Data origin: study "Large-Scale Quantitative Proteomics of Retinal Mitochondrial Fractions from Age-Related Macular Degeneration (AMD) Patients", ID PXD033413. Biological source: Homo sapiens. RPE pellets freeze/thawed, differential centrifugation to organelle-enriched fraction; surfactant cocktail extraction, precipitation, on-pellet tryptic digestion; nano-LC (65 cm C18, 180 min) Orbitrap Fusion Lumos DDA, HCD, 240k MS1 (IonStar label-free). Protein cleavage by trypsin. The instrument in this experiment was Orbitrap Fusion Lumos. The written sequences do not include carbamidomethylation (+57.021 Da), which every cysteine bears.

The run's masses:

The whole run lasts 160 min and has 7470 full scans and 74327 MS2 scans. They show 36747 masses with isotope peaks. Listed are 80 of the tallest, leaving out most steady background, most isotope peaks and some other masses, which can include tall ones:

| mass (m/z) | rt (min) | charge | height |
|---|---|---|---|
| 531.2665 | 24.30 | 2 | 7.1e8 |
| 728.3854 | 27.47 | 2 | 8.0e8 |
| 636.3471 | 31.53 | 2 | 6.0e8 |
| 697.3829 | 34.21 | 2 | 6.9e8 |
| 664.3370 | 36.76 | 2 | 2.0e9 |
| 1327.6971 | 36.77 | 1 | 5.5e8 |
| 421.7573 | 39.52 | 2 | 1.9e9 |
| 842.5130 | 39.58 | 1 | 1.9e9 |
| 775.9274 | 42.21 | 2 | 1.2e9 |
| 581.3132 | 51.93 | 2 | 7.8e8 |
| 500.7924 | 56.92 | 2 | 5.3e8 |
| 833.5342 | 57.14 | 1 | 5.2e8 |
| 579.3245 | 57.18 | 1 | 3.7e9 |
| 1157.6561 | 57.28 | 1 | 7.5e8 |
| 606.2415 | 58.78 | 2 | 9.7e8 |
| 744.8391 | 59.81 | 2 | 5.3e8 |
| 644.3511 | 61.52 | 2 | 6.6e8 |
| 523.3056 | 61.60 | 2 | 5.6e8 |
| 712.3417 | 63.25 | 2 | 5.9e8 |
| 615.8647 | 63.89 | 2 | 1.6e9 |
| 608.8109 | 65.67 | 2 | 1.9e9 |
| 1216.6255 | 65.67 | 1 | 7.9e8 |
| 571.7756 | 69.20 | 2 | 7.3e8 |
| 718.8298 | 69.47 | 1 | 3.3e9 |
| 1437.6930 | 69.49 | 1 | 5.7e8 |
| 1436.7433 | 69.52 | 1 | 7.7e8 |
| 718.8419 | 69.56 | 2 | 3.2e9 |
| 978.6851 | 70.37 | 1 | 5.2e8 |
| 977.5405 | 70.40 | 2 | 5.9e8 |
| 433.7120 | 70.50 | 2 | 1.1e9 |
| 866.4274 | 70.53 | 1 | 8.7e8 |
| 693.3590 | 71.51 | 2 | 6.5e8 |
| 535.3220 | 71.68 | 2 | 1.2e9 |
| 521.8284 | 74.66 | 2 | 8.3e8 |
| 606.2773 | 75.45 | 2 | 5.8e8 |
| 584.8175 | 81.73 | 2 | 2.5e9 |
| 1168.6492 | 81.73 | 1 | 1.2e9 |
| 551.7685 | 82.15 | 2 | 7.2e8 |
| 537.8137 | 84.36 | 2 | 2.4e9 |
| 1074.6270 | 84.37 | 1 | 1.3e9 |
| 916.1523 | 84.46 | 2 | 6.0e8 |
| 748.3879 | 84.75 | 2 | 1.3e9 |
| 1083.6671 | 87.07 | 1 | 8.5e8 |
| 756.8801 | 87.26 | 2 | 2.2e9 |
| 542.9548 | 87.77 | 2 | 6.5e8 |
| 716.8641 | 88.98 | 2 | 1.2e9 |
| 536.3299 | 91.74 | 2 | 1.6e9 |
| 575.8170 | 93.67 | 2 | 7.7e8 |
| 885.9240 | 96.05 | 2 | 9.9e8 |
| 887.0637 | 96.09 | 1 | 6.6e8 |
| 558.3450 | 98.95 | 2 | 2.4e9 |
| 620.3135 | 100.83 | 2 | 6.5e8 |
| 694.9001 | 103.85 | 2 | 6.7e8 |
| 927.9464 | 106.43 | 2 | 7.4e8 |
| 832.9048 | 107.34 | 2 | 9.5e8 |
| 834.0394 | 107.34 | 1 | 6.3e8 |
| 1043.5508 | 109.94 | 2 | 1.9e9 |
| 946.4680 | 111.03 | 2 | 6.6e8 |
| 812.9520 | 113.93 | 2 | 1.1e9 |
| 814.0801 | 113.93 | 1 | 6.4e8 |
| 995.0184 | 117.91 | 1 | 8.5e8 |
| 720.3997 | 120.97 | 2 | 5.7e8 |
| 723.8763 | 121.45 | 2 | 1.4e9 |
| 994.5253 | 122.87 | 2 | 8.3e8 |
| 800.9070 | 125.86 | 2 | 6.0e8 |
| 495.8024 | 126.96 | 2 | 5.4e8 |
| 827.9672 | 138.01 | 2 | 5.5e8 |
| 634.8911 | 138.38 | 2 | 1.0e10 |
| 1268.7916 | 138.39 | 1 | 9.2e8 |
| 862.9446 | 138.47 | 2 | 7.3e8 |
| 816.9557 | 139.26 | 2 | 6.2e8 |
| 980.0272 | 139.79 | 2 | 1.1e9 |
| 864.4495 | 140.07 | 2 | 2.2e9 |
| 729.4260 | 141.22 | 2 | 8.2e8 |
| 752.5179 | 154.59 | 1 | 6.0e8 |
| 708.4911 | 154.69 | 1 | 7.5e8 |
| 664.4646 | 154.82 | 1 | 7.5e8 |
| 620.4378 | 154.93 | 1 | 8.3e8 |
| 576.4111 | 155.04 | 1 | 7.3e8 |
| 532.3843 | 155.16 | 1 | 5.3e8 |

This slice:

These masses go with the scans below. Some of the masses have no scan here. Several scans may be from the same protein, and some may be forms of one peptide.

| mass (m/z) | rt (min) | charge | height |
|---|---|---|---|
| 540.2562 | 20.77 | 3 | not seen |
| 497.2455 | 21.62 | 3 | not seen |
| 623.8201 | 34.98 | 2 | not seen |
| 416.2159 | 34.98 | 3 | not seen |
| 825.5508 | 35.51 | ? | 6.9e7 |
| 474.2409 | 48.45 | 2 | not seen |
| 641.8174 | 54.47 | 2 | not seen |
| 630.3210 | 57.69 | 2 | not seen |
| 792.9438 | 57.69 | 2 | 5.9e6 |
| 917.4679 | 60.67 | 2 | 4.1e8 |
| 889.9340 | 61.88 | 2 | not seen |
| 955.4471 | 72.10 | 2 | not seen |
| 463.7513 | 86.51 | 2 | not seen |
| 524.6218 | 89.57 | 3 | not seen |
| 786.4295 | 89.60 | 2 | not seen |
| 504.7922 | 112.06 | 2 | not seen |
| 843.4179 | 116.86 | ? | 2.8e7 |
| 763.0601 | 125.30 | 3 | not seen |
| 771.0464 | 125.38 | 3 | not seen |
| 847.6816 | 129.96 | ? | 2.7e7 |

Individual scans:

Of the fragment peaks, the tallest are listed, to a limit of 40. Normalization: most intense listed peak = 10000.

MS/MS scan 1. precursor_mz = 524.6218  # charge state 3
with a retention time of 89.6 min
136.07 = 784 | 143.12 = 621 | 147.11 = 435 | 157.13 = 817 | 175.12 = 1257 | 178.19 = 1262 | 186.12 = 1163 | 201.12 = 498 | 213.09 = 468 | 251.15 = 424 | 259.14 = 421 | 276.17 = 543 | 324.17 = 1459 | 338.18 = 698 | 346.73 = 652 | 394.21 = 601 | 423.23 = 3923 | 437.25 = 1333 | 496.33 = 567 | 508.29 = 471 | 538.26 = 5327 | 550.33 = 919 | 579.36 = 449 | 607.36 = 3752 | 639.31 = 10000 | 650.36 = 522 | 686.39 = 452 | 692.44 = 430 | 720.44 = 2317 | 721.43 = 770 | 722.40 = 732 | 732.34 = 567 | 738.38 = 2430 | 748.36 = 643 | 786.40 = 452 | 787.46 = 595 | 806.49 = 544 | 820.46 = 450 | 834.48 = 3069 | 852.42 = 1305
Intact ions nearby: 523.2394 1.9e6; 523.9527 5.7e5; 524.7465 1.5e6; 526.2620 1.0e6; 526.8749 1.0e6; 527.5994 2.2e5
Hits:
1. VSHLLGINVTDFTR [0.99]
Source protein: Myosin-9 (MYH9, P35579)
Explained peaks:
136.07 = 784 (n/a) | 143.12 = 621 (n/a) | 147.11 = 435 (n/a) | 157.13 = 817 (n/a) | 175.12 = 1257 (y1) | 178.19 = 1262 (n/a) | 186.12 = 1163 (n/a) | 201.12 = 498 (int(VT)) | 213.09 = 468 (n/a) | 251.15 = 424 (int(HL)) | 259.14 = 421 (y2-17) | 276.17 = 543 (y2) | 324.17 = 1459 (b3) | 338.18 = 698 (int(SHL)) | 346.73 = 652 (n/a) | 394.21 = 601 (n/a) | 423.23 = 3923 (y3) | 437.25 = 1333 (b4) | 496.33 = 567 (n/a) | 508.29 = 471 (n/a) | 538.26 = 5327 (y4) | 550.33 = 919 (b5) | 579.36 = 449 (a6) | 607.36 = 3752 (b6) | 639.31 = 10000 (y5) | 650.36 = 522 (n/a) | 686.39 = 452 (n/a) | 692.44 = 430 (a7) | 720.44 = 2317 (b7) | 721.43 = 770 (n/a) | 722.40 = 732 (n/a) | 732.34 = 567 (n/a) | 738.38 = 2430 (y6) | 748.36 = 643 (n/a) | 786.40 = 452 (n/a) | 787.46 = 595 (n/a) | 806.49 = 544 (a8) | 820.46 = 450 (n/a) | 834.48 = 3069 (b8) | 852.42 = 1305 (y7)

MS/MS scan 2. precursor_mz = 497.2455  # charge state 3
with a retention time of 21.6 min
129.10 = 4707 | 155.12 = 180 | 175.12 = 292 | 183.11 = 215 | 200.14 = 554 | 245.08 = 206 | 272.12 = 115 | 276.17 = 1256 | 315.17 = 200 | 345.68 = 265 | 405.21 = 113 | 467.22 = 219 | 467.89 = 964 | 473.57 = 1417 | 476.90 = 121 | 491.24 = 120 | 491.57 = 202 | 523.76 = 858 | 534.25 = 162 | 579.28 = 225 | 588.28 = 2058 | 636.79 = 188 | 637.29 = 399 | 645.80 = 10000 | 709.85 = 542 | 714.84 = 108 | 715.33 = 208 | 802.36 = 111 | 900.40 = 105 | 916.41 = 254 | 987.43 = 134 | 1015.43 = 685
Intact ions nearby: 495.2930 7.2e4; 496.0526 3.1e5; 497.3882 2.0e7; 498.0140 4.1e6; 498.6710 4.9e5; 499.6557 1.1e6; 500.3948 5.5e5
Hits:
1. AKDELNEREETR [0.99]
Source protein: Retinaldehyde-binding protein 1 (RLBP1, P12271)
Explained peaks:
129.10 = 4707 (n/a) | 155.12 = 180 (n/a) | 175.12 = 292 (y1) | 183.11 = 215 (b2-17) | 200.14 = 554 (b2) | 245.08 = 206 (int(DE)) | 272.12 = 115 (n/a) | 276.17 = 1256 (y2) | 315.17 = 200 (b3) | 345.68 = 265 (y5(2+)) | 405.21 = 113 (y3) | 467.22 = 219 (y7(2+)) | 467.89 = 964 (n/a) | 473.57 = 1417 (y11(3+)) | 476.90 = 121 (n/a) | 491.24 = 120 (prec-18(3+)) | 491.57 = 202 (prec-17(3+)) | 523.76 = 858 (y8(2+)) | 534.25 = 162 (y4) | 579.28 = 225 (y9-18(2+)) | 588.28 = 2058 (y9(2+)) | 636.79 = 188 (y10-18(2+)) | 637.29 = 399 (y10-17(2+)) | 645.80 = 10000 (y10(2+)) | 709.85 = 542 (y11(2+)) | 714.84 = 108 (n/a) | 715.33 = 208 (n/a) | 802.36 = 111 (y6-17) | 900.40 = 105 (n/a) | 916.41 = 254 (y7-17) | 987.43 = 134 (n/a) | 1015.43 = 685 (n/a)

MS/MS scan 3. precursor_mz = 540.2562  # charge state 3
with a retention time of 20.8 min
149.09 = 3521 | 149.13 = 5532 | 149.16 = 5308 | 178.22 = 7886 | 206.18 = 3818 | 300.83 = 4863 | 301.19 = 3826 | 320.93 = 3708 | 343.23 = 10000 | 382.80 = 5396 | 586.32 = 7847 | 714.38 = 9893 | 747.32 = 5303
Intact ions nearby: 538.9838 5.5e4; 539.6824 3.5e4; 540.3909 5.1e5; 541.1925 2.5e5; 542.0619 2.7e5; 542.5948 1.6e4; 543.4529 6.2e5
Hits:
1. EKGSETDSAQDQPVK [0.90]
Source protein: Glycylpeptide N-tetradecanoyltransferase 1 (NMT1, P30419)
Explained peaks:
149.09 = 3521 (n/a) | 149.13 = 5532 (n/a) | 149.16 = 5308 (n/a) | 178.22 = 7886 (n/a) | 206.18 = 3818 (n/a) | 300.83 = 4863 (n/a) | 301.19 = 3826 (n/a) | 320.93 = 3708 (n/a) | 343.23 = 10000 (y3) | 382.80 = 5396 (n/a) | 586.32 = 7847 (y5) | 714.38 = 9893 (y6) | 747.32 = 5303 (b7)

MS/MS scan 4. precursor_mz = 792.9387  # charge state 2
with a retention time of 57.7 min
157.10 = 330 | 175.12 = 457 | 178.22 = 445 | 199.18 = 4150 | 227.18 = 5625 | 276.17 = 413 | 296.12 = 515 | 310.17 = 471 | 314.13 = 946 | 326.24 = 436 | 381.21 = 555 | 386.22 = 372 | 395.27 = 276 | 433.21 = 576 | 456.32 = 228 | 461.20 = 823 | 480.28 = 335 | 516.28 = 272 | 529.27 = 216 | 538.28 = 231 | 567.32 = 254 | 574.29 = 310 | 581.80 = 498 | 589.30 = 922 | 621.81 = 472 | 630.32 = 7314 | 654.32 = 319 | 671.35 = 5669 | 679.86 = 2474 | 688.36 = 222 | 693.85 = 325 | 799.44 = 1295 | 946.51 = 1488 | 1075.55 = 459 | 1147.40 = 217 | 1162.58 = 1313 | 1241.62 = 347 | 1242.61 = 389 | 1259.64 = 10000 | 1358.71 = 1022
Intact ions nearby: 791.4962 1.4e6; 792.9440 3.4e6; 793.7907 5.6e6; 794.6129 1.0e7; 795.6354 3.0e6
Hits:
1. LIVPSEFKPTSPNR [0.99]
Source protein: Electrogenic sodium bicarbonate cotransporter 1 (SLC4A4, Q9Y6R1)
Explained peaks:
157.10 = 330 (n/a) | 175.12 = 457 (y1) | 178.22 = 445 (n/a) | 199.18 = 4150 (a2) | 227.18 = 5625 (b2) | 276.17 = 413 (int(FK)) | 296.12 = 515 (int(PSE-18)) | 310.17 = 471 (n/a) | 314.13 = 946 (int(PSE)) | 326.24 = 436 (b3) | 381.21 = 555 (n/a) | 386.22 = 372 (y3) | 395.27 = 276 (n/a) | 433.21 = 576 (n/a) | 456.32 = 228 (n/a) | 461.20 = 823 (int(PSEF)) | 480.28 = 335 (n/a) | 516.28 = 272 (n/a) | 529.27 = 216 (n/a) | 538.28 = 231 (y9(2+)) | 567.32 = 254 (n/a) | 574.29 = 310 (y5) | 581.80 = 498 (y10(2+)) | 589.30 = 922 (int(PSEFK)) | 621.81 = 472 (y11-17(2+)) | 630.32 = 7314 (y11(2+)) | 654.32 = 319 (y6-17) | 671.35 = 5669 (y6) | 679.86 = 2474 (y12(2+)) | 688.36 = 222 (n/a) | 693.85 = 325 (n/a) | 799.44 = 1295 (y7) | 946.51 = 1488 (y8) | 1075.55 = 459 (y9) | 1147.40 = 217 (n/a) | 1162.58 = 1313 (y10) | 1241.62 = 347 (y11-18) | 1242.61 = 389 (y11-17) | 1259.64 = 10000 (y11) | 1358.71 = 1022 (y12)

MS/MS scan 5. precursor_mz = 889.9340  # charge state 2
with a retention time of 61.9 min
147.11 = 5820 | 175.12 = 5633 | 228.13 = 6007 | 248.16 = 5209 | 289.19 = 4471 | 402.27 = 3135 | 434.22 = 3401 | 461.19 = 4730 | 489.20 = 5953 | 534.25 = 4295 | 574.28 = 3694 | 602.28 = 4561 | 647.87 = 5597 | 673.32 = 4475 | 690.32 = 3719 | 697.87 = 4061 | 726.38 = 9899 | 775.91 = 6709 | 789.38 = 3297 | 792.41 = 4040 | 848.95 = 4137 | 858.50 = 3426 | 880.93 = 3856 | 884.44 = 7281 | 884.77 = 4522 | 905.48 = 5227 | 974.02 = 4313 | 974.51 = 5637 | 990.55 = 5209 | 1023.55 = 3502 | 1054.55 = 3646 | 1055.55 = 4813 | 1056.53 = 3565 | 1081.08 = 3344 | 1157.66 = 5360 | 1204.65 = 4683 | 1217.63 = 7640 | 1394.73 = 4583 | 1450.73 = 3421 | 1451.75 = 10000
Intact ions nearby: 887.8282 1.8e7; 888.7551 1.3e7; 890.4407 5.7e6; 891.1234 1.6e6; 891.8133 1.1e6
Hits:
1. FYNHPLHFVFNDTK [0.60]
Source protein: Metal transporter CNNM3 (CNNM3, Q8NE01) (or a close relative), if the peptide is right
Explained peaks:
147.11 = 5820 (y1) | 175.12 = 5633 (n/a) | 228.13 = 6007 (n/a) | 248.16 = 5209 (y2) | 289.19 = 4471 (n/a) | 402.27 = 3135 (n/a) | 434.22 = 3401 (n/a) | 461.19 = 4730 (n/a) | 489.20 = 5953 (n/a) | 534.25 = 4295 (n/a) | 574.28 = 3694 (n/a) | 602.28 = 4561 (n/a) | 647.87 = 5597 (n/a) | 673.32 = 4475 (n/a) | 690.32 = 3719 (n/a) | 697.87 = 4061 (n/a) | 726.38 = 9899 (n/a) | 775.91 = 6709 (n/a) | 789.38 = 3297 (n/a) | 792.41 = 4040 (n/a) | 848.95 = 4137 (n/a) | 858.50 = 3426 (n/a) | 880.93 = 3856 (prec-18(2+)) | 884.44 = 7281 (n/a) | 884.77 = 4522 (n/a) | 905.48 = 5227 (n/a) | 974.02 = 4313 (n/a) | 974.51 = 5637 (n/a) | 990.55 = 5209 (n/a) | 1023.55 = 3502 (n/a) | 1054.55 = 3646 (n/a) | 1055.55 = 4813 (n/a) | 1056.53 = 3565 (n/a) | 1081.08 = 3344 (n/a) | 1157.66 = 5360 (n/a) | 1204.65 = 4683 (n/a) | 1217.63 = 7640 (y10) | 1394.73 = 4583 (n/a) | 1450.73 = 3421 (y12-18) | 1451.75 = 10000 (n/a)

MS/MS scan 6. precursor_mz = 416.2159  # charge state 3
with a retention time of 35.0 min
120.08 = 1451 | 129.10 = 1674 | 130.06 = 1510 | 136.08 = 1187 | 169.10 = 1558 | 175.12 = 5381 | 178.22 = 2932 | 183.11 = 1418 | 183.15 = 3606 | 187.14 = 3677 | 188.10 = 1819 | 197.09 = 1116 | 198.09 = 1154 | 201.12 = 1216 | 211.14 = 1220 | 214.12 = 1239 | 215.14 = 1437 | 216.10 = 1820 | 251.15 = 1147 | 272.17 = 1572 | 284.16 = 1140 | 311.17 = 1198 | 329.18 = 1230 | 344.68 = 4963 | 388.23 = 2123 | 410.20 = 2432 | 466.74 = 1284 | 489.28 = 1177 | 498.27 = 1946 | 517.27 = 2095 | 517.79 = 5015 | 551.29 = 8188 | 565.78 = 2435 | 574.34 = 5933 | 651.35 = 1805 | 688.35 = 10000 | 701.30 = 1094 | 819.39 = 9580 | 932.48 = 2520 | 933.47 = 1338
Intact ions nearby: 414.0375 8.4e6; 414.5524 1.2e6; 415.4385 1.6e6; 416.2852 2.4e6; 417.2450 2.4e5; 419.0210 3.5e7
Hits:
1. VNTLMHYNVR [0.99]
Source protein: Plexin-B2 (PLXNB2, O15031)
Explained peaks:
120.08 = 1451 (n/a) | 129.10 = 1674 (n/a) | 130.06 = 1510 (n/a) | 136.08 = 1187 (imm(Y)) | 169.10 = 1558 (n/a) | 175.12 = 5381 (y1) | 178.22 = 2932 (n/a) | 183.11 = 1418 (n/a) | 183.15 = 3606 (n/a) | 187.14 = 3677 (int(TL-28)) | 188.10 = 1819 (int(NT-28)) | 197.09 = 1116 (b2-17) | 198.09 = 1154 (int(NT-18)) | 201.12 = 1216 (n/a) | 211.14 = 1220 (n/a) | 214.12 = 1239 (b2) | 215.14 = 1437 (int(TL)) | 216.10 = 1820 (int(NT)) | 251.15 = 1147 (n/a) | 272.17 = 1572 (n/a) | 284.16 = 1140 (n/a) | 311.17 = 1198 (int(NTL-18)) | 329.18 = 1230 (int(NTL)) | 344.68 = 4963 (y5(2+)) | 388.23 = 2123 (y3) | 410.20 = 2432 (y6(2+)) | 466.74 = 1284 (y7(2+)) | 489.28 = 1177 (n/a) | 498.27 = 1946 (n/a) | 517.27 = 2095 (y8(2+)) | 517.79 = 5015 (n/a) | 551.29 = 8188 (y4) | 565.78 = 2435 (y9-17(2+)) | 574.34 = 5933 (n/a) | 651.35 = 1805 (n/a) | 688.35 = 10000 (y5) | 701.30 = 1094 (n/a) | 819.39 = 9580 (y6) | 932.48 = 2520 (y7) | 933.47 = 1338 (n/a)

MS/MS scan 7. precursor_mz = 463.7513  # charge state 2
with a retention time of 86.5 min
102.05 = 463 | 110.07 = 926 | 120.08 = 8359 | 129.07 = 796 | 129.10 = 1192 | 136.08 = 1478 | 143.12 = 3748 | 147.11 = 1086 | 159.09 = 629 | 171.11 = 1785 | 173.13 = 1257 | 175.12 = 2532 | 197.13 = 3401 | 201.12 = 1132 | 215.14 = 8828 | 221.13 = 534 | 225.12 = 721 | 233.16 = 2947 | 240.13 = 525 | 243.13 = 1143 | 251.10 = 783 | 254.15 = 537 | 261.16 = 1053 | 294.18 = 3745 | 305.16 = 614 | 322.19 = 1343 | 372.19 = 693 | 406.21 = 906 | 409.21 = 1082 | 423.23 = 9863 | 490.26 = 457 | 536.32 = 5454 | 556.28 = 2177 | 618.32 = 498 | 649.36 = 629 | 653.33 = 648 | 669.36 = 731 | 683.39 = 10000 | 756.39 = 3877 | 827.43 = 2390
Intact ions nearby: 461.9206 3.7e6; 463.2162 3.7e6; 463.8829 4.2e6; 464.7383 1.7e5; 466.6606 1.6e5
Hits:
1. VASIFDFK [0.99]
Source protein: Ectonucleoside triphosphate diphosphohydrolase 3 (ENTPD3, O75355)
Explained peaks:
102.05 = 463 (n/a) | 110.07 = 926 (n/a) | 120.08 = 8359 (imm(F)) | 129.07 = 796 (n/a) | 129.10 = 1192 (y1-18) | 136.08 = 1478 (n/a) | 143.12 = 3748 (a2) | 147.11 = 1086 (y1) | 159.09 = 629 (n/a) | 171.11 = 1785 (b2) | 173.13 = 1257 (n/a) | 175.12 = 2532 (n/a) | 197.13 = 3401 (n/a) | 201.12 = 1132 (n/a) | 215.14 = 8828 (n/a) | 221.13 = 534 (n/a) | 225.12 = 721 (n/a) | 233.16 = 2947 (n/a) | 240.13 = 525 (b3-18) | 243.13 = 1143 (n/a) | 251.10 = 783 (n/a) | 254.15 = 537 (n/a) | 261.16 = 1053 (n/a) | 294.18 = 3745 (y2) | 305.16 = 614 (n/a) | 322.19 = 1343 (n/a) | 372.19 = 693 (n/a) | 406.21 = 906 (n/a) | 409.21 = 1082 (y3) | 423.23 = 9863 (n/a) | 490.26 = 457 (n/a) | 536.32 = 5454 (n/a) | 556.28 = 2177 (y4) | 618.32 = 498 (n/a) | 649.36 = 629 (n/a) | 653.33 = 648 (n/a) | 669.36 = 731 (y5) | 683.39 = 10000 (n/a) | 756.39 = 3877 (y6) | 827.43 = 2390 (y7)

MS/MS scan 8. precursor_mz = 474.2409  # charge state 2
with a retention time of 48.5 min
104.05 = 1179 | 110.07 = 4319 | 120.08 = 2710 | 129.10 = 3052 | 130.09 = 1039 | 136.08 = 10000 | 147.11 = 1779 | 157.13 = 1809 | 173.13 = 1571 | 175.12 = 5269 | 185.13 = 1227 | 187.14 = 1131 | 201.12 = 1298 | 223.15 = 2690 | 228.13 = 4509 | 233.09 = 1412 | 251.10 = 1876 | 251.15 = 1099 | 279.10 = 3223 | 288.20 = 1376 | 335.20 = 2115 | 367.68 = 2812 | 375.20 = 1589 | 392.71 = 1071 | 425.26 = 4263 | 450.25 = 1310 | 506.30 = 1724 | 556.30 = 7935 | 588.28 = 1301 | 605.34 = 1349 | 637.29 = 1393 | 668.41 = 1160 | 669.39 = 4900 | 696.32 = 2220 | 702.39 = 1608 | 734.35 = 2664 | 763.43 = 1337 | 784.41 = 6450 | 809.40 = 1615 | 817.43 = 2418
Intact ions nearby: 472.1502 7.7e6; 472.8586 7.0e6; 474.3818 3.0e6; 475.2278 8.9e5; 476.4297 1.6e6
Hits:
1. YDIMHLR [0.99]
Source protein: NADH dehydrogenase [ubiquinone] 1 alpha subcomplex subunit 9, mitochondrial (NDUFA9, Q16795)
Explained peaks:
104.05 = 1179 (imm(M)) | 110.07 = 4319 (imm(H)) | 120.08 = 2710 (n/a) | 129.10 = 3052 (n/a) | 130.09 = 1039 (n/a) | 136.08 = 10000 (imm(Y)) | 147.11 = 1779 (n/a) | 157.13 = 1809 (n/a) | 173.13 = 1571 (n/a) | 175.12 = 5269 (y1) | 185.13 = 1227 (n/a) | 187.14 = 1131 (n/a) | 201.12 = 1298 (n/a) | 223.15 = 2690 (int(HL-28)) | 228.13 = 4509 (n/a) | 233.09 = 1412 (n/a) | 251.10 = 1876 (a2) | 251.15 = 1099 (int(HL)) | 279.10 = 3223 (b2) | 288.20 = 1376 (y2) | 335.20 = 2115 (y5(2+)) | 367.68 = 2812 (n/a) | 375.20 = 1589 (n/a) | 392.71 = 1071 (y6(2+)) | 425.26 = 4263 (y3) | 450.25 = 1310 (n/a) | 506.30 = 1724 (n/a) | 556.30 = 7935 (y4) | 588.28 = 1301 (n/a) | 605.34 = 1349 (n/a) | 637.29 = 1393 (n/a) | 668.41 = 1160 (n/a) | 669.39 = 4900 (y5) | 696.32 = 2220 (n/a) | 702.39 = 1608 (n/a) | 734.35 = 2664 (n/a) | 763.43 = 1337 (n/a) | 784.41 = 6450 (y6) | 809.40 = 1615 (n/a) | 817.43 = 2418 (n/a)

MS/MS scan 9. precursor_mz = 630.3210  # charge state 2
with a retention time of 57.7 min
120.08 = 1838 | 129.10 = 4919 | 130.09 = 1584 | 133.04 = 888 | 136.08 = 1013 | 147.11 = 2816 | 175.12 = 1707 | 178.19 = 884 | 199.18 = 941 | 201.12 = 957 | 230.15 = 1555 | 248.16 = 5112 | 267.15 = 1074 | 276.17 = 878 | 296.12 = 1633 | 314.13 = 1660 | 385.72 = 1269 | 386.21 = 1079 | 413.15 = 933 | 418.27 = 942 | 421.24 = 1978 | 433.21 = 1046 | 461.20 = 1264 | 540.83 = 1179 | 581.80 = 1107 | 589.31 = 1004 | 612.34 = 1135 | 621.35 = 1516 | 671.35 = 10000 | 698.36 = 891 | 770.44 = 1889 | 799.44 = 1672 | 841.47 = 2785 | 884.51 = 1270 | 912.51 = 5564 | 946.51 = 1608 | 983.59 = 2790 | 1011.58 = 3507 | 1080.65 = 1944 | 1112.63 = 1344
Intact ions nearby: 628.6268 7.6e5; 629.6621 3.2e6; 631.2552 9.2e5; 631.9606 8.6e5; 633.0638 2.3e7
Relative to scan 4, this peptide measures about 325.24 Da lighter. The peaks in common include that scan's y1, y3, y6, y7, y8 and y10(2+).
Hits:
1. PSEFKPTSPNR [0.99]
Source protein: Electrogenic sodium bicarbonate cotransporter 1 (SLC4A4, Q9Y6R1)
Explained peaks:
120.08 = 1838 (imm(F)) | 129.10 = 4919 (n/a) | 130.09 = 1584 (n/a) | 133.04 = 888 (n/a) | 136.08 = 1013 (n/a) | 147.11 = 2816 (n/a) | 175.12 = 1707 (y1) | 178.19 = 884 (n/a) | 199.18 = 941 (n/a) | 201.12 = 957 (n/a) | 230.15 = 1555 (n/a) | 248.16 = 5112 (n/a) | 267.15 = 1074 (n/a) | 276.17 = 878 (n/a) | 296.12 = 1633 (b3-18) | 314.13 = 1660 (b3) | 385.72 = 1269 (n/a) | 386.21 = 1079 (y3) | 413.15 = 933 (n/a) | 418.27 = 942 (n/a) | 421.24 = 1978 (n/a) | 433.21 = 1046 (n/a) | 461.20 = 1264 (b4) | 540.83 = 1179 (n/a) | 581.80 = 1107 (y10(2+)) | 589.31 = 1004 (n/a) | 612.34 = 1135 (n/a) | 621.35 = 1516 (n/a) | 671.35 = 10000 (y6) | 698.36 = 891 (n/a) | 770.44 = 1889 (n/a) | 799.44 = 1672 (y7) | 841.47 = 2785 (n/a) | 884.51 = 1270 (n/a) | 912.51 = 5564 (n/a) | 946.51 = 1608 (y8) | 983.59 = 2790 (n/a) | 1011.58 = 3507 (n/a) | 1080.65 = 1944 (n/a) | 1112.63 = 1344 (n/a)

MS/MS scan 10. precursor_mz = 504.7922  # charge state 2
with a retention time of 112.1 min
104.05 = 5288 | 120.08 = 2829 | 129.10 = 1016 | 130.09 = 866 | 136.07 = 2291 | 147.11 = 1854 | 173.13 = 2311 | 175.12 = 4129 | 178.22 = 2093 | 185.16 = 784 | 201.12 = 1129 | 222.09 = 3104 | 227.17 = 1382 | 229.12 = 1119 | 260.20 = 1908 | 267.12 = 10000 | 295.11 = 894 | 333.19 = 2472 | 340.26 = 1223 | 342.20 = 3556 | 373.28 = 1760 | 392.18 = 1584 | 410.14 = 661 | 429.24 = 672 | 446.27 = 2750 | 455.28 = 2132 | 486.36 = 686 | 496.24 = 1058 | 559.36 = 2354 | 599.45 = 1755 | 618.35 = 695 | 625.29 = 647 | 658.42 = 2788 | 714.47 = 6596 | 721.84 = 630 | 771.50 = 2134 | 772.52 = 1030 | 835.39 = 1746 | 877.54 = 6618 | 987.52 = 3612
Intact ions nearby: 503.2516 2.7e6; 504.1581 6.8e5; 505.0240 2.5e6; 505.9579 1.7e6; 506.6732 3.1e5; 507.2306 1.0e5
Hits:
1. MYDLLLLK [0.99]
Source protein: Transient receptor potential cation channel subfamily V member 4 (TRPV4, Q9HBA0)
Explained peaks:
104.05 = 5288 (imm(M)) | 120.08 = 2829 (n/a) | 129.10 = 1016 (y1-18) | 130.09 = 866 (y1-17) | 136.07 = 2291 (imm(Y)) | 147.11 = 1854 (y1) | 173.13 = 2311 (n/a) | 175.12 = 4129 (n/a) | 178.22 = 2093 (n/a) | 185.16 = 784 (n/a) | 201.12 = 1129 (int(DL-28)) | 222.09 = 3104 (n/a) | 227.17 = 1382 (int(LL)) | 229.12 = 1119 (int(DL)) | 260.20 = 1908 (y2) | 267.12 = 10000 (a2) | 295.11 = 894 (b2) | 333.19 = 2472 (n/a) | 340.26 = 1223 (int(LLL)) | 342.20 = 3556 (int(DLL)) | 373.28 = 1760 (y3) | 392.18 = 1584 (int(YDL)) | 410.14 = 661 (b3) | 429.24 = 672 (n/a) | 446.27 = 2750 (n/a) | 455.28 = 2132 (int(DLLL)) | 486.36 = 686 (y4) | 496.24 = 1058 (n/a) | 559.36 = 2354 (n/a) | 599.45 = 1755 (y5) | 618.35 = 695 (n/a) | 625.29 = 647 (n/a) | 658.42 = 2788 (n/a) | 714.47 = 6596 (y6) | 721.84 = 630 (n/a) | 771.50 = 2134 (n/a) | 772.52 = 1030 (n/a) | 835.39 = 1746 (n/a) | 877.54 = 6618 (y7) | 987.52 = 3612 (n/a)

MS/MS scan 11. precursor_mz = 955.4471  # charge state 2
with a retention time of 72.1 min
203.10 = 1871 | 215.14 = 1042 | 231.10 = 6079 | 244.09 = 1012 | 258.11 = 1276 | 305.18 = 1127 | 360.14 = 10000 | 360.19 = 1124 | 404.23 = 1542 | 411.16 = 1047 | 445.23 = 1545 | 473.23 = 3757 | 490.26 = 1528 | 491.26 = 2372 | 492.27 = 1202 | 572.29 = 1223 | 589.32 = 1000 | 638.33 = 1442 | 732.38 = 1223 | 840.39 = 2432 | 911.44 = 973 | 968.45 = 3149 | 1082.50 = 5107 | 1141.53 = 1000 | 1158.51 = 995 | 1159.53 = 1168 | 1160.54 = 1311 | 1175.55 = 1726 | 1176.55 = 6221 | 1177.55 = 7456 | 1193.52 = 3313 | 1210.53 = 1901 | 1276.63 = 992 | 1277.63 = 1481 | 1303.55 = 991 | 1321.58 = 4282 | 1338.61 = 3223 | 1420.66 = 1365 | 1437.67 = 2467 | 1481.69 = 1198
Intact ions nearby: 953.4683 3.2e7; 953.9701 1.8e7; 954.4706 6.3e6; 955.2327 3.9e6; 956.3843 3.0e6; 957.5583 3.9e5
Hits:
1. TEEIVQQNGASDFSWAK [0.99]
Source protein: Probable D-lactate dehydrogenase, mitochondrial (LDHD, Q86WU2)
Explained peaks:
203.10 = 1871 (a2) | 215.14 = 1042 (n/a) | 231.10 = 6079 (b2) | 244.09 = 1012 (n/a) | 258.11 = 1276 (n/a) | 305.18 = 1127 (n/a) | 360.14 = 10000 (b3) | 360.19 = 1124 (n/a) | 404.23 = 1542 (y3) | 411.16 = 1047 (n/a) | 445.23 = 1545 (a4) | 473.23 = 3757 (b4) | 490.26 = 1528 (n/a) | 491.26 = 2372 (y4) | 492.27 = 1202 (n/a) | 572.29 = 1223 (b5) | 589.32 = 1000 (n/a) | 638.33 = 1442 (y5) | 732.38 = 1223 (n/a) | 840.39 = 2432 (y7) | 911.44 = 973 (y8) | 968.45 = 3149 (y9) | 1082.50 = 5107 (y10) | 1141.53 = 1000 (n/a) | 1158.51 = 995 (n/a) | 1159.53 = 1168 (n/a) | 1160.54 = 1311 (n/a) | 1175.55 = 1726 (n/a) | 1176.55 = 6221 (n/a) | 1177.55 = 7456 (n/a) | 1193.52 = 3313 (y11-17) | 1210.53 = 1901 (y11) | 1276.63 = 992 (n/a) | 1277.63 = 1481 (n/a) | 1303.55 = 991 (n/a) | 1321.58 = 4282 (y12-17) | 1338.61 = 3223 (y12) | 1420.66 = 1365 (y13-17) | 1437.67 = 2467 (y13) | 1481.69 = 1198 (n/a)

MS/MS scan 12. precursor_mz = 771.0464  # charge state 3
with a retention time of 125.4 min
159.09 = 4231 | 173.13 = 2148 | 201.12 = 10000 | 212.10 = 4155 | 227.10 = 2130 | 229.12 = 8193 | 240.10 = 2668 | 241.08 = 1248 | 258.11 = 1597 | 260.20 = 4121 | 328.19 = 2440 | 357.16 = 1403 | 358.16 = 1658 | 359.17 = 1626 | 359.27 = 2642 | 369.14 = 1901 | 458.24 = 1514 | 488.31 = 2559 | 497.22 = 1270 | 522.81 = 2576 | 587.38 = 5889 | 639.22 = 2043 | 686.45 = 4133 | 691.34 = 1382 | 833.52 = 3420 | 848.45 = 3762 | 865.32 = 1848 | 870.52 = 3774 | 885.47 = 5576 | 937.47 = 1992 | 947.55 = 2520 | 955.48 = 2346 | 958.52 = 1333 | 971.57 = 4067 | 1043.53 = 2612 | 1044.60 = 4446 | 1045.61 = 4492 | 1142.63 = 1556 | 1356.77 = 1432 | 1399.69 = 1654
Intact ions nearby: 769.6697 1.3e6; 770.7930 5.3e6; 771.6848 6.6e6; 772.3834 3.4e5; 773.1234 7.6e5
Hits:
1. VEEQEPELTSTPNFVVEVIK plus an aluminium ion in place of three protons (+23.958 Da), site not determined [0.90]
Source protein: Complement component 1 Q subcomponent-binding protein, mitochondrial (C1QBP, Q07021)
Explained peaks:
159.09 = 4231 (n/a) | 173.13 = 2148 (n/a) | 201.12 = 10000 (a2) | 212.10 = 4155 (int(PN)) | 227.10 = 2130 (int(PE)) | 229.12 = 8193 (b2) | 240.10 = 2668 (n/a) | 241.08 = 1248 (n/a) | 258.11 = 1597 (n/a) | 260.20 = 4121 (y2) | 328.19 = 2440 (int(VVE)) | 357.16 = 1403 (n/a) | 358.16 = 1658 (b3) | 359.17 = 1626 (n/a) | 359.27 = 2642 (y3) | 369.14 = 1901 (n/a) | 458.24 = 1514 (int(PNFV)) | 488.31 = 2559 (y4) | 497.22 = 1270 (n/a) | 522.81 = 2576 (y9(2+)) | 587.38 = 5889 (y5) | 639.22 = 2043 (b5) | 686.45 = 4133 (y6) | 691.34 = 1382 (n/a) | 833.52 = 3420 (y7) | 848.45 = 3762 (n/a) | 865.32 = 1848 (b7) | 870.52 = 3774 (n/a) | 885.47 = 5576 (n/a) | 937.47 = 1992 (n/a) | 947.55 = 2520 (y8) | 955.48 = 2346 (n/a) | 958.52 = 1333 (n/a) | 971.57 = 4067 (n/a) | 1043.53 = 2612 (n/a) | 1044.60 = 4446 (y9) | 1045.61 = 4492 (y9+i) | 1142.63 = 1556 (n/a) | 1356.77 = 1432 (n/a) | 1399.69 = 1654 (n/a)

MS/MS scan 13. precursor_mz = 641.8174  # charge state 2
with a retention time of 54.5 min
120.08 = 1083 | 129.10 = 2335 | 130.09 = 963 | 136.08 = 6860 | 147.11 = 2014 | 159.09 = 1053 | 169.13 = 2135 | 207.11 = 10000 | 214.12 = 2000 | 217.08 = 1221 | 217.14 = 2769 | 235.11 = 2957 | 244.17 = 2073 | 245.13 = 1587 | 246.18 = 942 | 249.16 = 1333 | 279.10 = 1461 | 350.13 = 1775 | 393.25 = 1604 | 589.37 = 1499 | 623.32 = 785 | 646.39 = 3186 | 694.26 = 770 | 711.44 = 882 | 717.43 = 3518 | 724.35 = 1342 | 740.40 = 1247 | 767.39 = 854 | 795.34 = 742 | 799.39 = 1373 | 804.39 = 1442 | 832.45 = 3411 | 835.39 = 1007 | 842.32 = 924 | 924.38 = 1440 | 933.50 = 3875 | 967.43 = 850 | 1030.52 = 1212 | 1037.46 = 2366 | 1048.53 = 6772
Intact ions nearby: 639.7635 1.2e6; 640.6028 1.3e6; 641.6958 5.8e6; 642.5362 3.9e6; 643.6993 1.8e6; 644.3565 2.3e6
Hits:
1. AYDTDAGPVFVK [0.99]
Source protein: Fructosamine-3-kinase (FN3K, Q9H479)
Explained peaks:
120.08 = 1083 (imm(F)) | 129.10 = 2335 (y1-18) | 130.09 = 963 (y1-17) | 136.08 = 6860 (imm(Y)) | 147.11 = 2014 (y1) | 159.09 = 1053 (n/a) | 169.13 = 2135 (n/a) | 207.11 = 10000 (a2) | 214.12 = 2000 (n/a) | 217.08 = 1221 (int(DT)) | 217.14 = 2769 (n/a) | 235.11 = 2957 (b2) | 244.17 = 2073 (n/a) | 245.13 = 1587 (n/a) | 246.18 = 942 (y2) | 249.16 = 1333 (n/a) | 279.10 = 1461 (int(YD)) | 350.13 = 1775 (b3) | 393.25 = 1604 (y3) | 589.37 = 1499 (y5) | 623.32 = 785 (n/a) | 646.39 = 3186 (y6) | 694.26 = 770 (b7) | 711.44 = 882 (n/a) | 717.43 = 3518 (y7) | 724.35 = 1342 (n/a) | 740.40 = 1247 (n/a) | 767.39 = 854 (n/a) | 795.34 = 742 (n/a) | 799.39 = 1373 (n/a) | 804.39 = 1442 (n/a) | 832.45 = 3411 (y8) | 835.39 = 1007 (n/a) | 842.32 = 924 (n/a) | 924.38 = 1440 (n/a) | 933.50 = 3875 (y9) | 967.43 = 850 (n/a) | 1030.52 = 1212 (y10-18) | 1037.46 = 2366 (b10) | 1048.53 = 6772 (y10)

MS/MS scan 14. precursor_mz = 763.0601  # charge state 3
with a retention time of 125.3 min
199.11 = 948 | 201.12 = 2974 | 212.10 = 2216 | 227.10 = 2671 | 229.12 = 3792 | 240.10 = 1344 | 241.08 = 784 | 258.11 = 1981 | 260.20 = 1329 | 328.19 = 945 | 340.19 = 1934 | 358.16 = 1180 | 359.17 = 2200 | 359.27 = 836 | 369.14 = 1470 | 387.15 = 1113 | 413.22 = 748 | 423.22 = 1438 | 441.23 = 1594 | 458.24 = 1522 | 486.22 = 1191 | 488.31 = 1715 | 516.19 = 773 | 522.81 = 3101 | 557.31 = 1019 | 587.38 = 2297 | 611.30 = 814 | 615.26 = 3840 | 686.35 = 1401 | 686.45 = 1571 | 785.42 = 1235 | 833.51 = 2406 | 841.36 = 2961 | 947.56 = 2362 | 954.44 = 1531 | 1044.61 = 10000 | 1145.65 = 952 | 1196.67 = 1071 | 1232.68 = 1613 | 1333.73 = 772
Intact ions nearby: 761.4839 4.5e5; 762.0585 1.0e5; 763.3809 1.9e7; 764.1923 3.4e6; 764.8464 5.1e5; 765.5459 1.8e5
Compared with scan 12, this peptide measures about 23.96 Da lighter. The peaks in common include scan 12's y3, y4, y5, y6, y7, y8, y9 and y9(2+). Moved by the same mass: that scan's b5 to 615.26, b7 to 841.36.
Hits:
1. VEEQEPELTSTPNFVVEVIK [0.99]
Source protein: Complement component 1 Q subcomponent-binding protein, mitochondrial (C1QBP, Q07021)
Explained peaks:
199.11 = 948 (int(TP)) | 201.12 = 2974 (a2) | 212.10 = 2216 (int(PN)) | 227.10 = 2671 (int(EP)) | 229.12 = 3792 (b2) | 240.10 = 1344 (int(EQ-18)) | 241.08 = 784 (n/a) | 258.11 = 1981 (int(EQ)) | 260.20 = 1329 (y2) | 328.19 = 945 (int(VVE)) | 340.19 = 1934 (int(PEL)) | 358.16 = 1180 (b3) | 359.17 = 2200 (int(PNF)) | 359.27 = 836 (y3) | 369.14 = 1470 (int(EEQ-18)) | 387.15 = 1113 (int(EEQ)) | 413.22 = 748 (n/a) | 423.22 = 1438 (n/a) | 441.23 = 1594 (int(PELT)) | 458.24 = 1522 (int(PNFV)) | 486.22 = 1191 (b4) | 488.31 = 1715 (y4) | 516.19 = 773 (int(EEQE)) | 522.81 = 3101 (y9(2+)) | 557.31 = 1019 (int(PNFVV)) | 587.38 = 2297 (y5) | 611.30 = 814 (n/a) | 615.26 = 3840 (b5) | 686.35 = 1401 (int(PNFVVE)) | 686.45 = 1571 (y6) | 785.42 = 1235 (n/a) | 833.51 = 2406 (y7) | 841.36 = 2961 (b7) | 947.56 = 2362 (y8) | 954.44 = 1531 (b8) | 1044.61 = 10000 (y9) | 1145.65 = 952 (y10) | 1196.67 = 1071 (n/a) | 1232.68 = 1613 (y11) | 1333.73 = 772 (y12)

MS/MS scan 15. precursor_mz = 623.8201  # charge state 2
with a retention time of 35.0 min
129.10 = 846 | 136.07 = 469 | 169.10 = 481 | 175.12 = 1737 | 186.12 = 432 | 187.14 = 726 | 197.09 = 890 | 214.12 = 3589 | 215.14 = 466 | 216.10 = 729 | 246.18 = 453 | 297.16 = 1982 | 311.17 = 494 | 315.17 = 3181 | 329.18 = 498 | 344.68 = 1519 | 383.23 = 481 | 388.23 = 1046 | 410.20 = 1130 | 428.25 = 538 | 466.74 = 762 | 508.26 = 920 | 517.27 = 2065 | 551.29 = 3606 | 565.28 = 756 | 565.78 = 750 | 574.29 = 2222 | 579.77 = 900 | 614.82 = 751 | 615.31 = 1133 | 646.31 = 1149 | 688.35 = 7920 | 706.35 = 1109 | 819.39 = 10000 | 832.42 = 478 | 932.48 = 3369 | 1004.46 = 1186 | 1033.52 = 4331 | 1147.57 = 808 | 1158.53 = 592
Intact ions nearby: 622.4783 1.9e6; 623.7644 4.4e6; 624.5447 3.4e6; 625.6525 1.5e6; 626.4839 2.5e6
The same neutral mass as scan 6, in a different charge state and at about the same time. The peaks in common include scan 6's y4, y5, y5(2+), y6, y6(2+), y7, y7(2+) and y8(2+).
Hits:
1. VNTLMHYNVR [0.99]
Source protein: Plexin-B2 (PLXNB2, O15031)
Explained peaks:
129.10 = 846 (n/a) | 136.07 = 469 (imm(Y)) | 169.10 = 481 (n/a) | 175.12 = 1737 (y1) | 186.12 = 432 (a2) | 187.14 = 726 (int(TL-28)) | 197.09 = 890 (b2-17) | 214.12 = 3589 (b2) | 215.14 = 466 (int(TL)) | 216.10 = 729 (int(NT)) | 246.18 = 453 (n/a) | 297.16 = 1982 (b3-18) | 311.17 = 494 (int(NTL-18)) | 315.17 = 3181 (b3) | 329.18 = 498 (int(NTL)) | 344.68 = 1519 (y5(2+)) | 383.23 = 481 (n/a) | 388.23 = 1046 (y3) | 410.20 = 1130 (y6(2+)) | 428.25 = 538 (b4) | 466.74 = 762 (y7(2+)) | 508.26 = 920 (y8-18(2+)) | 517.27 = 2065 (y8(2+)) | 551.29 = 3606 (y4) | 565.28 = 756 (y9-18(2+)) | 565.78 = 750 (y9-17(2+)) | 574.29 = 2222 (y9(2+)) | 579.77 = 900 (n/a) | 614.82 = 751 (prec-18(2+)) | 615.31 = 1133 (prec-17(2+)) | 646.31 = 1149 (n/a) | 688.35 = 7920 (y5) | 706.35 = 1109 (n/a) | 819.39 = 10000 (y6) | 832.42 = 478 (n/a) | 932.48 = 3369 (y7) | 1004.46 = 1186 (n/a) | 1033.52 = 4331 (y8) | 1147.57 = 808 (y9) | 1158.53 = 592 (n/a)

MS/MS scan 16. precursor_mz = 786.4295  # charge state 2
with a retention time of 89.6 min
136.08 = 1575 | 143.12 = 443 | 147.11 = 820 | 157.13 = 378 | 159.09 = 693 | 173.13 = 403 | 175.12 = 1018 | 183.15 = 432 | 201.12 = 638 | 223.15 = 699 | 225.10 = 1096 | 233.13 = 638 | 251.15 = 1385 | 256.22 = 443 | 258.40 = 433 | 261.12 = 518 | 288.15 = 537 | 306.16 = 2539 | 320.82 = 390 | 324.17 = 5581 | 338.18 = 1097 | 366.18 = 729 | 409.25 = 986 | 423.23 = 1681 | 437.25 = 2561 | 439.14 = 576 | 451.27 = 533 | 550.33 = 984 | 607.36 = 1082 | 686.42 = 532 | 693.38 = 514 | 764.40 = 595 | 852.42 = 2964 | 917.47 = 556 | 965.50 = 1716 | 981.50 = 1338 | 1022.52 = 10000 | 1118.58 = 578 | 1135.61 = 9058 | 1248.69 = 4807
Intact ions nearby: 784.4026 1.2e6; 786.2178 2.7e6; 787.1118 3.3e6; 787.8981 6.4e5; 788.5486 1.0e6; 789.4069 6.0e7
Same neutral mass as scan 1, at another charge and at about the same time. The peaks in common include that scan's b3, b4, b5, b6, y1, y3 and y7.
Hits:
1. VSHLLGINVTDFTR [0.99]
Source protein: Myosin-9 (MYH9, P35579)
Explained peaks:
136.08 = 1575 (n/a) | 143.12 = 443 (n/a) | 147.11 = 820 (n/a) | 157.13 = 378 (n/a) | 159.09 = 693 (n/a) | 173.13 = 403 (int(VT-28)) | 175.12 = 1018 (y1) | 183.15 = 432 (n/a) | 201.12 = 638 (int(VT)) | 223.15 = 699 (int(HL-28)) | 225.10 = 1096 (int(SH)) | 233.13 = 638 (n/a) | 251.15 = 1385 (int(HL)) | 256.22 = 443 (n/a) | 258.40 = 433 (n/a) | 261.12 = 518 (n/a) | 288.15 = 537 (n/a) | 306.16 = 2539 (b3-18) | 320.82 = 390 (n/a) | 324.17 = 5581 (b3) | 338.18 = 1097 (int(SHL)) | 366.18 = 729 (n/a) | 409.25 = 986 (a4) | 423.23 = 1681 (y3) | 437.25 = 2561 (b4) | 439.14 = 576 (n/a) | 451.27 = 533 (int(SHLL)) | 550.33 = 984 (b5) | 607.36 = 1082 (b6) | 686.42 = 532 (n/a) | 693.38 = 514 (y12(2+)) | 764.40 = 595 (n/a) | 852.42 = 2964 (y7) | 917.47 = 556 (n/a) | 965.50 = 1716 (y8) | 981.50 = 1338 (n/a) | 1022.52 = 10000 (y9) | 1118.58 = 578 (y10-17) | 1135.61 = 9058 (y10) | 1248.69 = 4807 (y11)

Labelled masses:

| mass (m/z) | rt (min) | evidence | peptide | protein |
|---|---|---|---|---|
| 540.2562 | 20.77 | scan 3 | EKGSETDSAQDQPVK | NMT1 |
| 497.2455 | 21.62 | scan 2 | AKDELNEREETR | RLBP1 |
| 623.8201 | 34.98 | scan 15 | VNTLMHYNVR | PLXNB2 |
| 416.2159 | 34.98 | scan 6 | VNTLMHYNVR | PLXNB2 |
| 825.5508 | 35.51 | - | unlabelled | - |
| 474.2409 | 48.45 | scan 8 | YDIMHLR | NDUFA9 |
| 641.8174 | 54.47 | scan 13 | AYDTDAGPVFVK | FN3K |
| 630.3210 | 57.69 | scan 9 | PSEFKPTSPNR | SLC4A4 |
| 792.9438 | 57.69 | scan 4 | LIVPSEFKPTSPNR | SLC4A4 |
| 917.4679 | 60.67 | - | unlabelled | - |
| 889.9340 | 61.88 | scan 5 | FYNHPLHFVFNDTK (uncertain) | CNNM3 (or a close relative), if the peptide is right |
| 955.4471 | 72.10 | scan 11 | TEEIVQQNGASDFSWAK | LDHD |
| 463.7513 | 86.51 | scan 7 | VASIFDFK | ENTPD3 |
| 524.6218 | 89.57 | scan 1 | VSHLLGINVTDFTR | MYH9 |
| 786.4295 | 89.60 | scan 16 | VSHLLGINVTDFTR | MYH9 |
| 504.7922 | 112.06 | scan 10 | MYDLLLLK | TRPV4 |
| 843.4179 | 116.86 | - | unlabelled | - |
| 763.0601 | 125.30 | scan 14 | VEEQEPELTSTPNFVVEVIK | C1QBP |
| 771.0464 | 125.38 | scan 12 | VEEQEPELTSTPNFVVEVIK with an aluminium ion in place of three protons (+23.958 Da); the site is not settled | C1QBP |
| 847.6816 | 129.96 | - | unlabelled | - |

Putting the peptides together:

- Scans 4 and 9: 2 peptides of Electrogenic sodium bicarbonate cotransporter 1 (SLC4A4, Q9Y6R1). These scans cover residues 753-766 of its 1079 residues.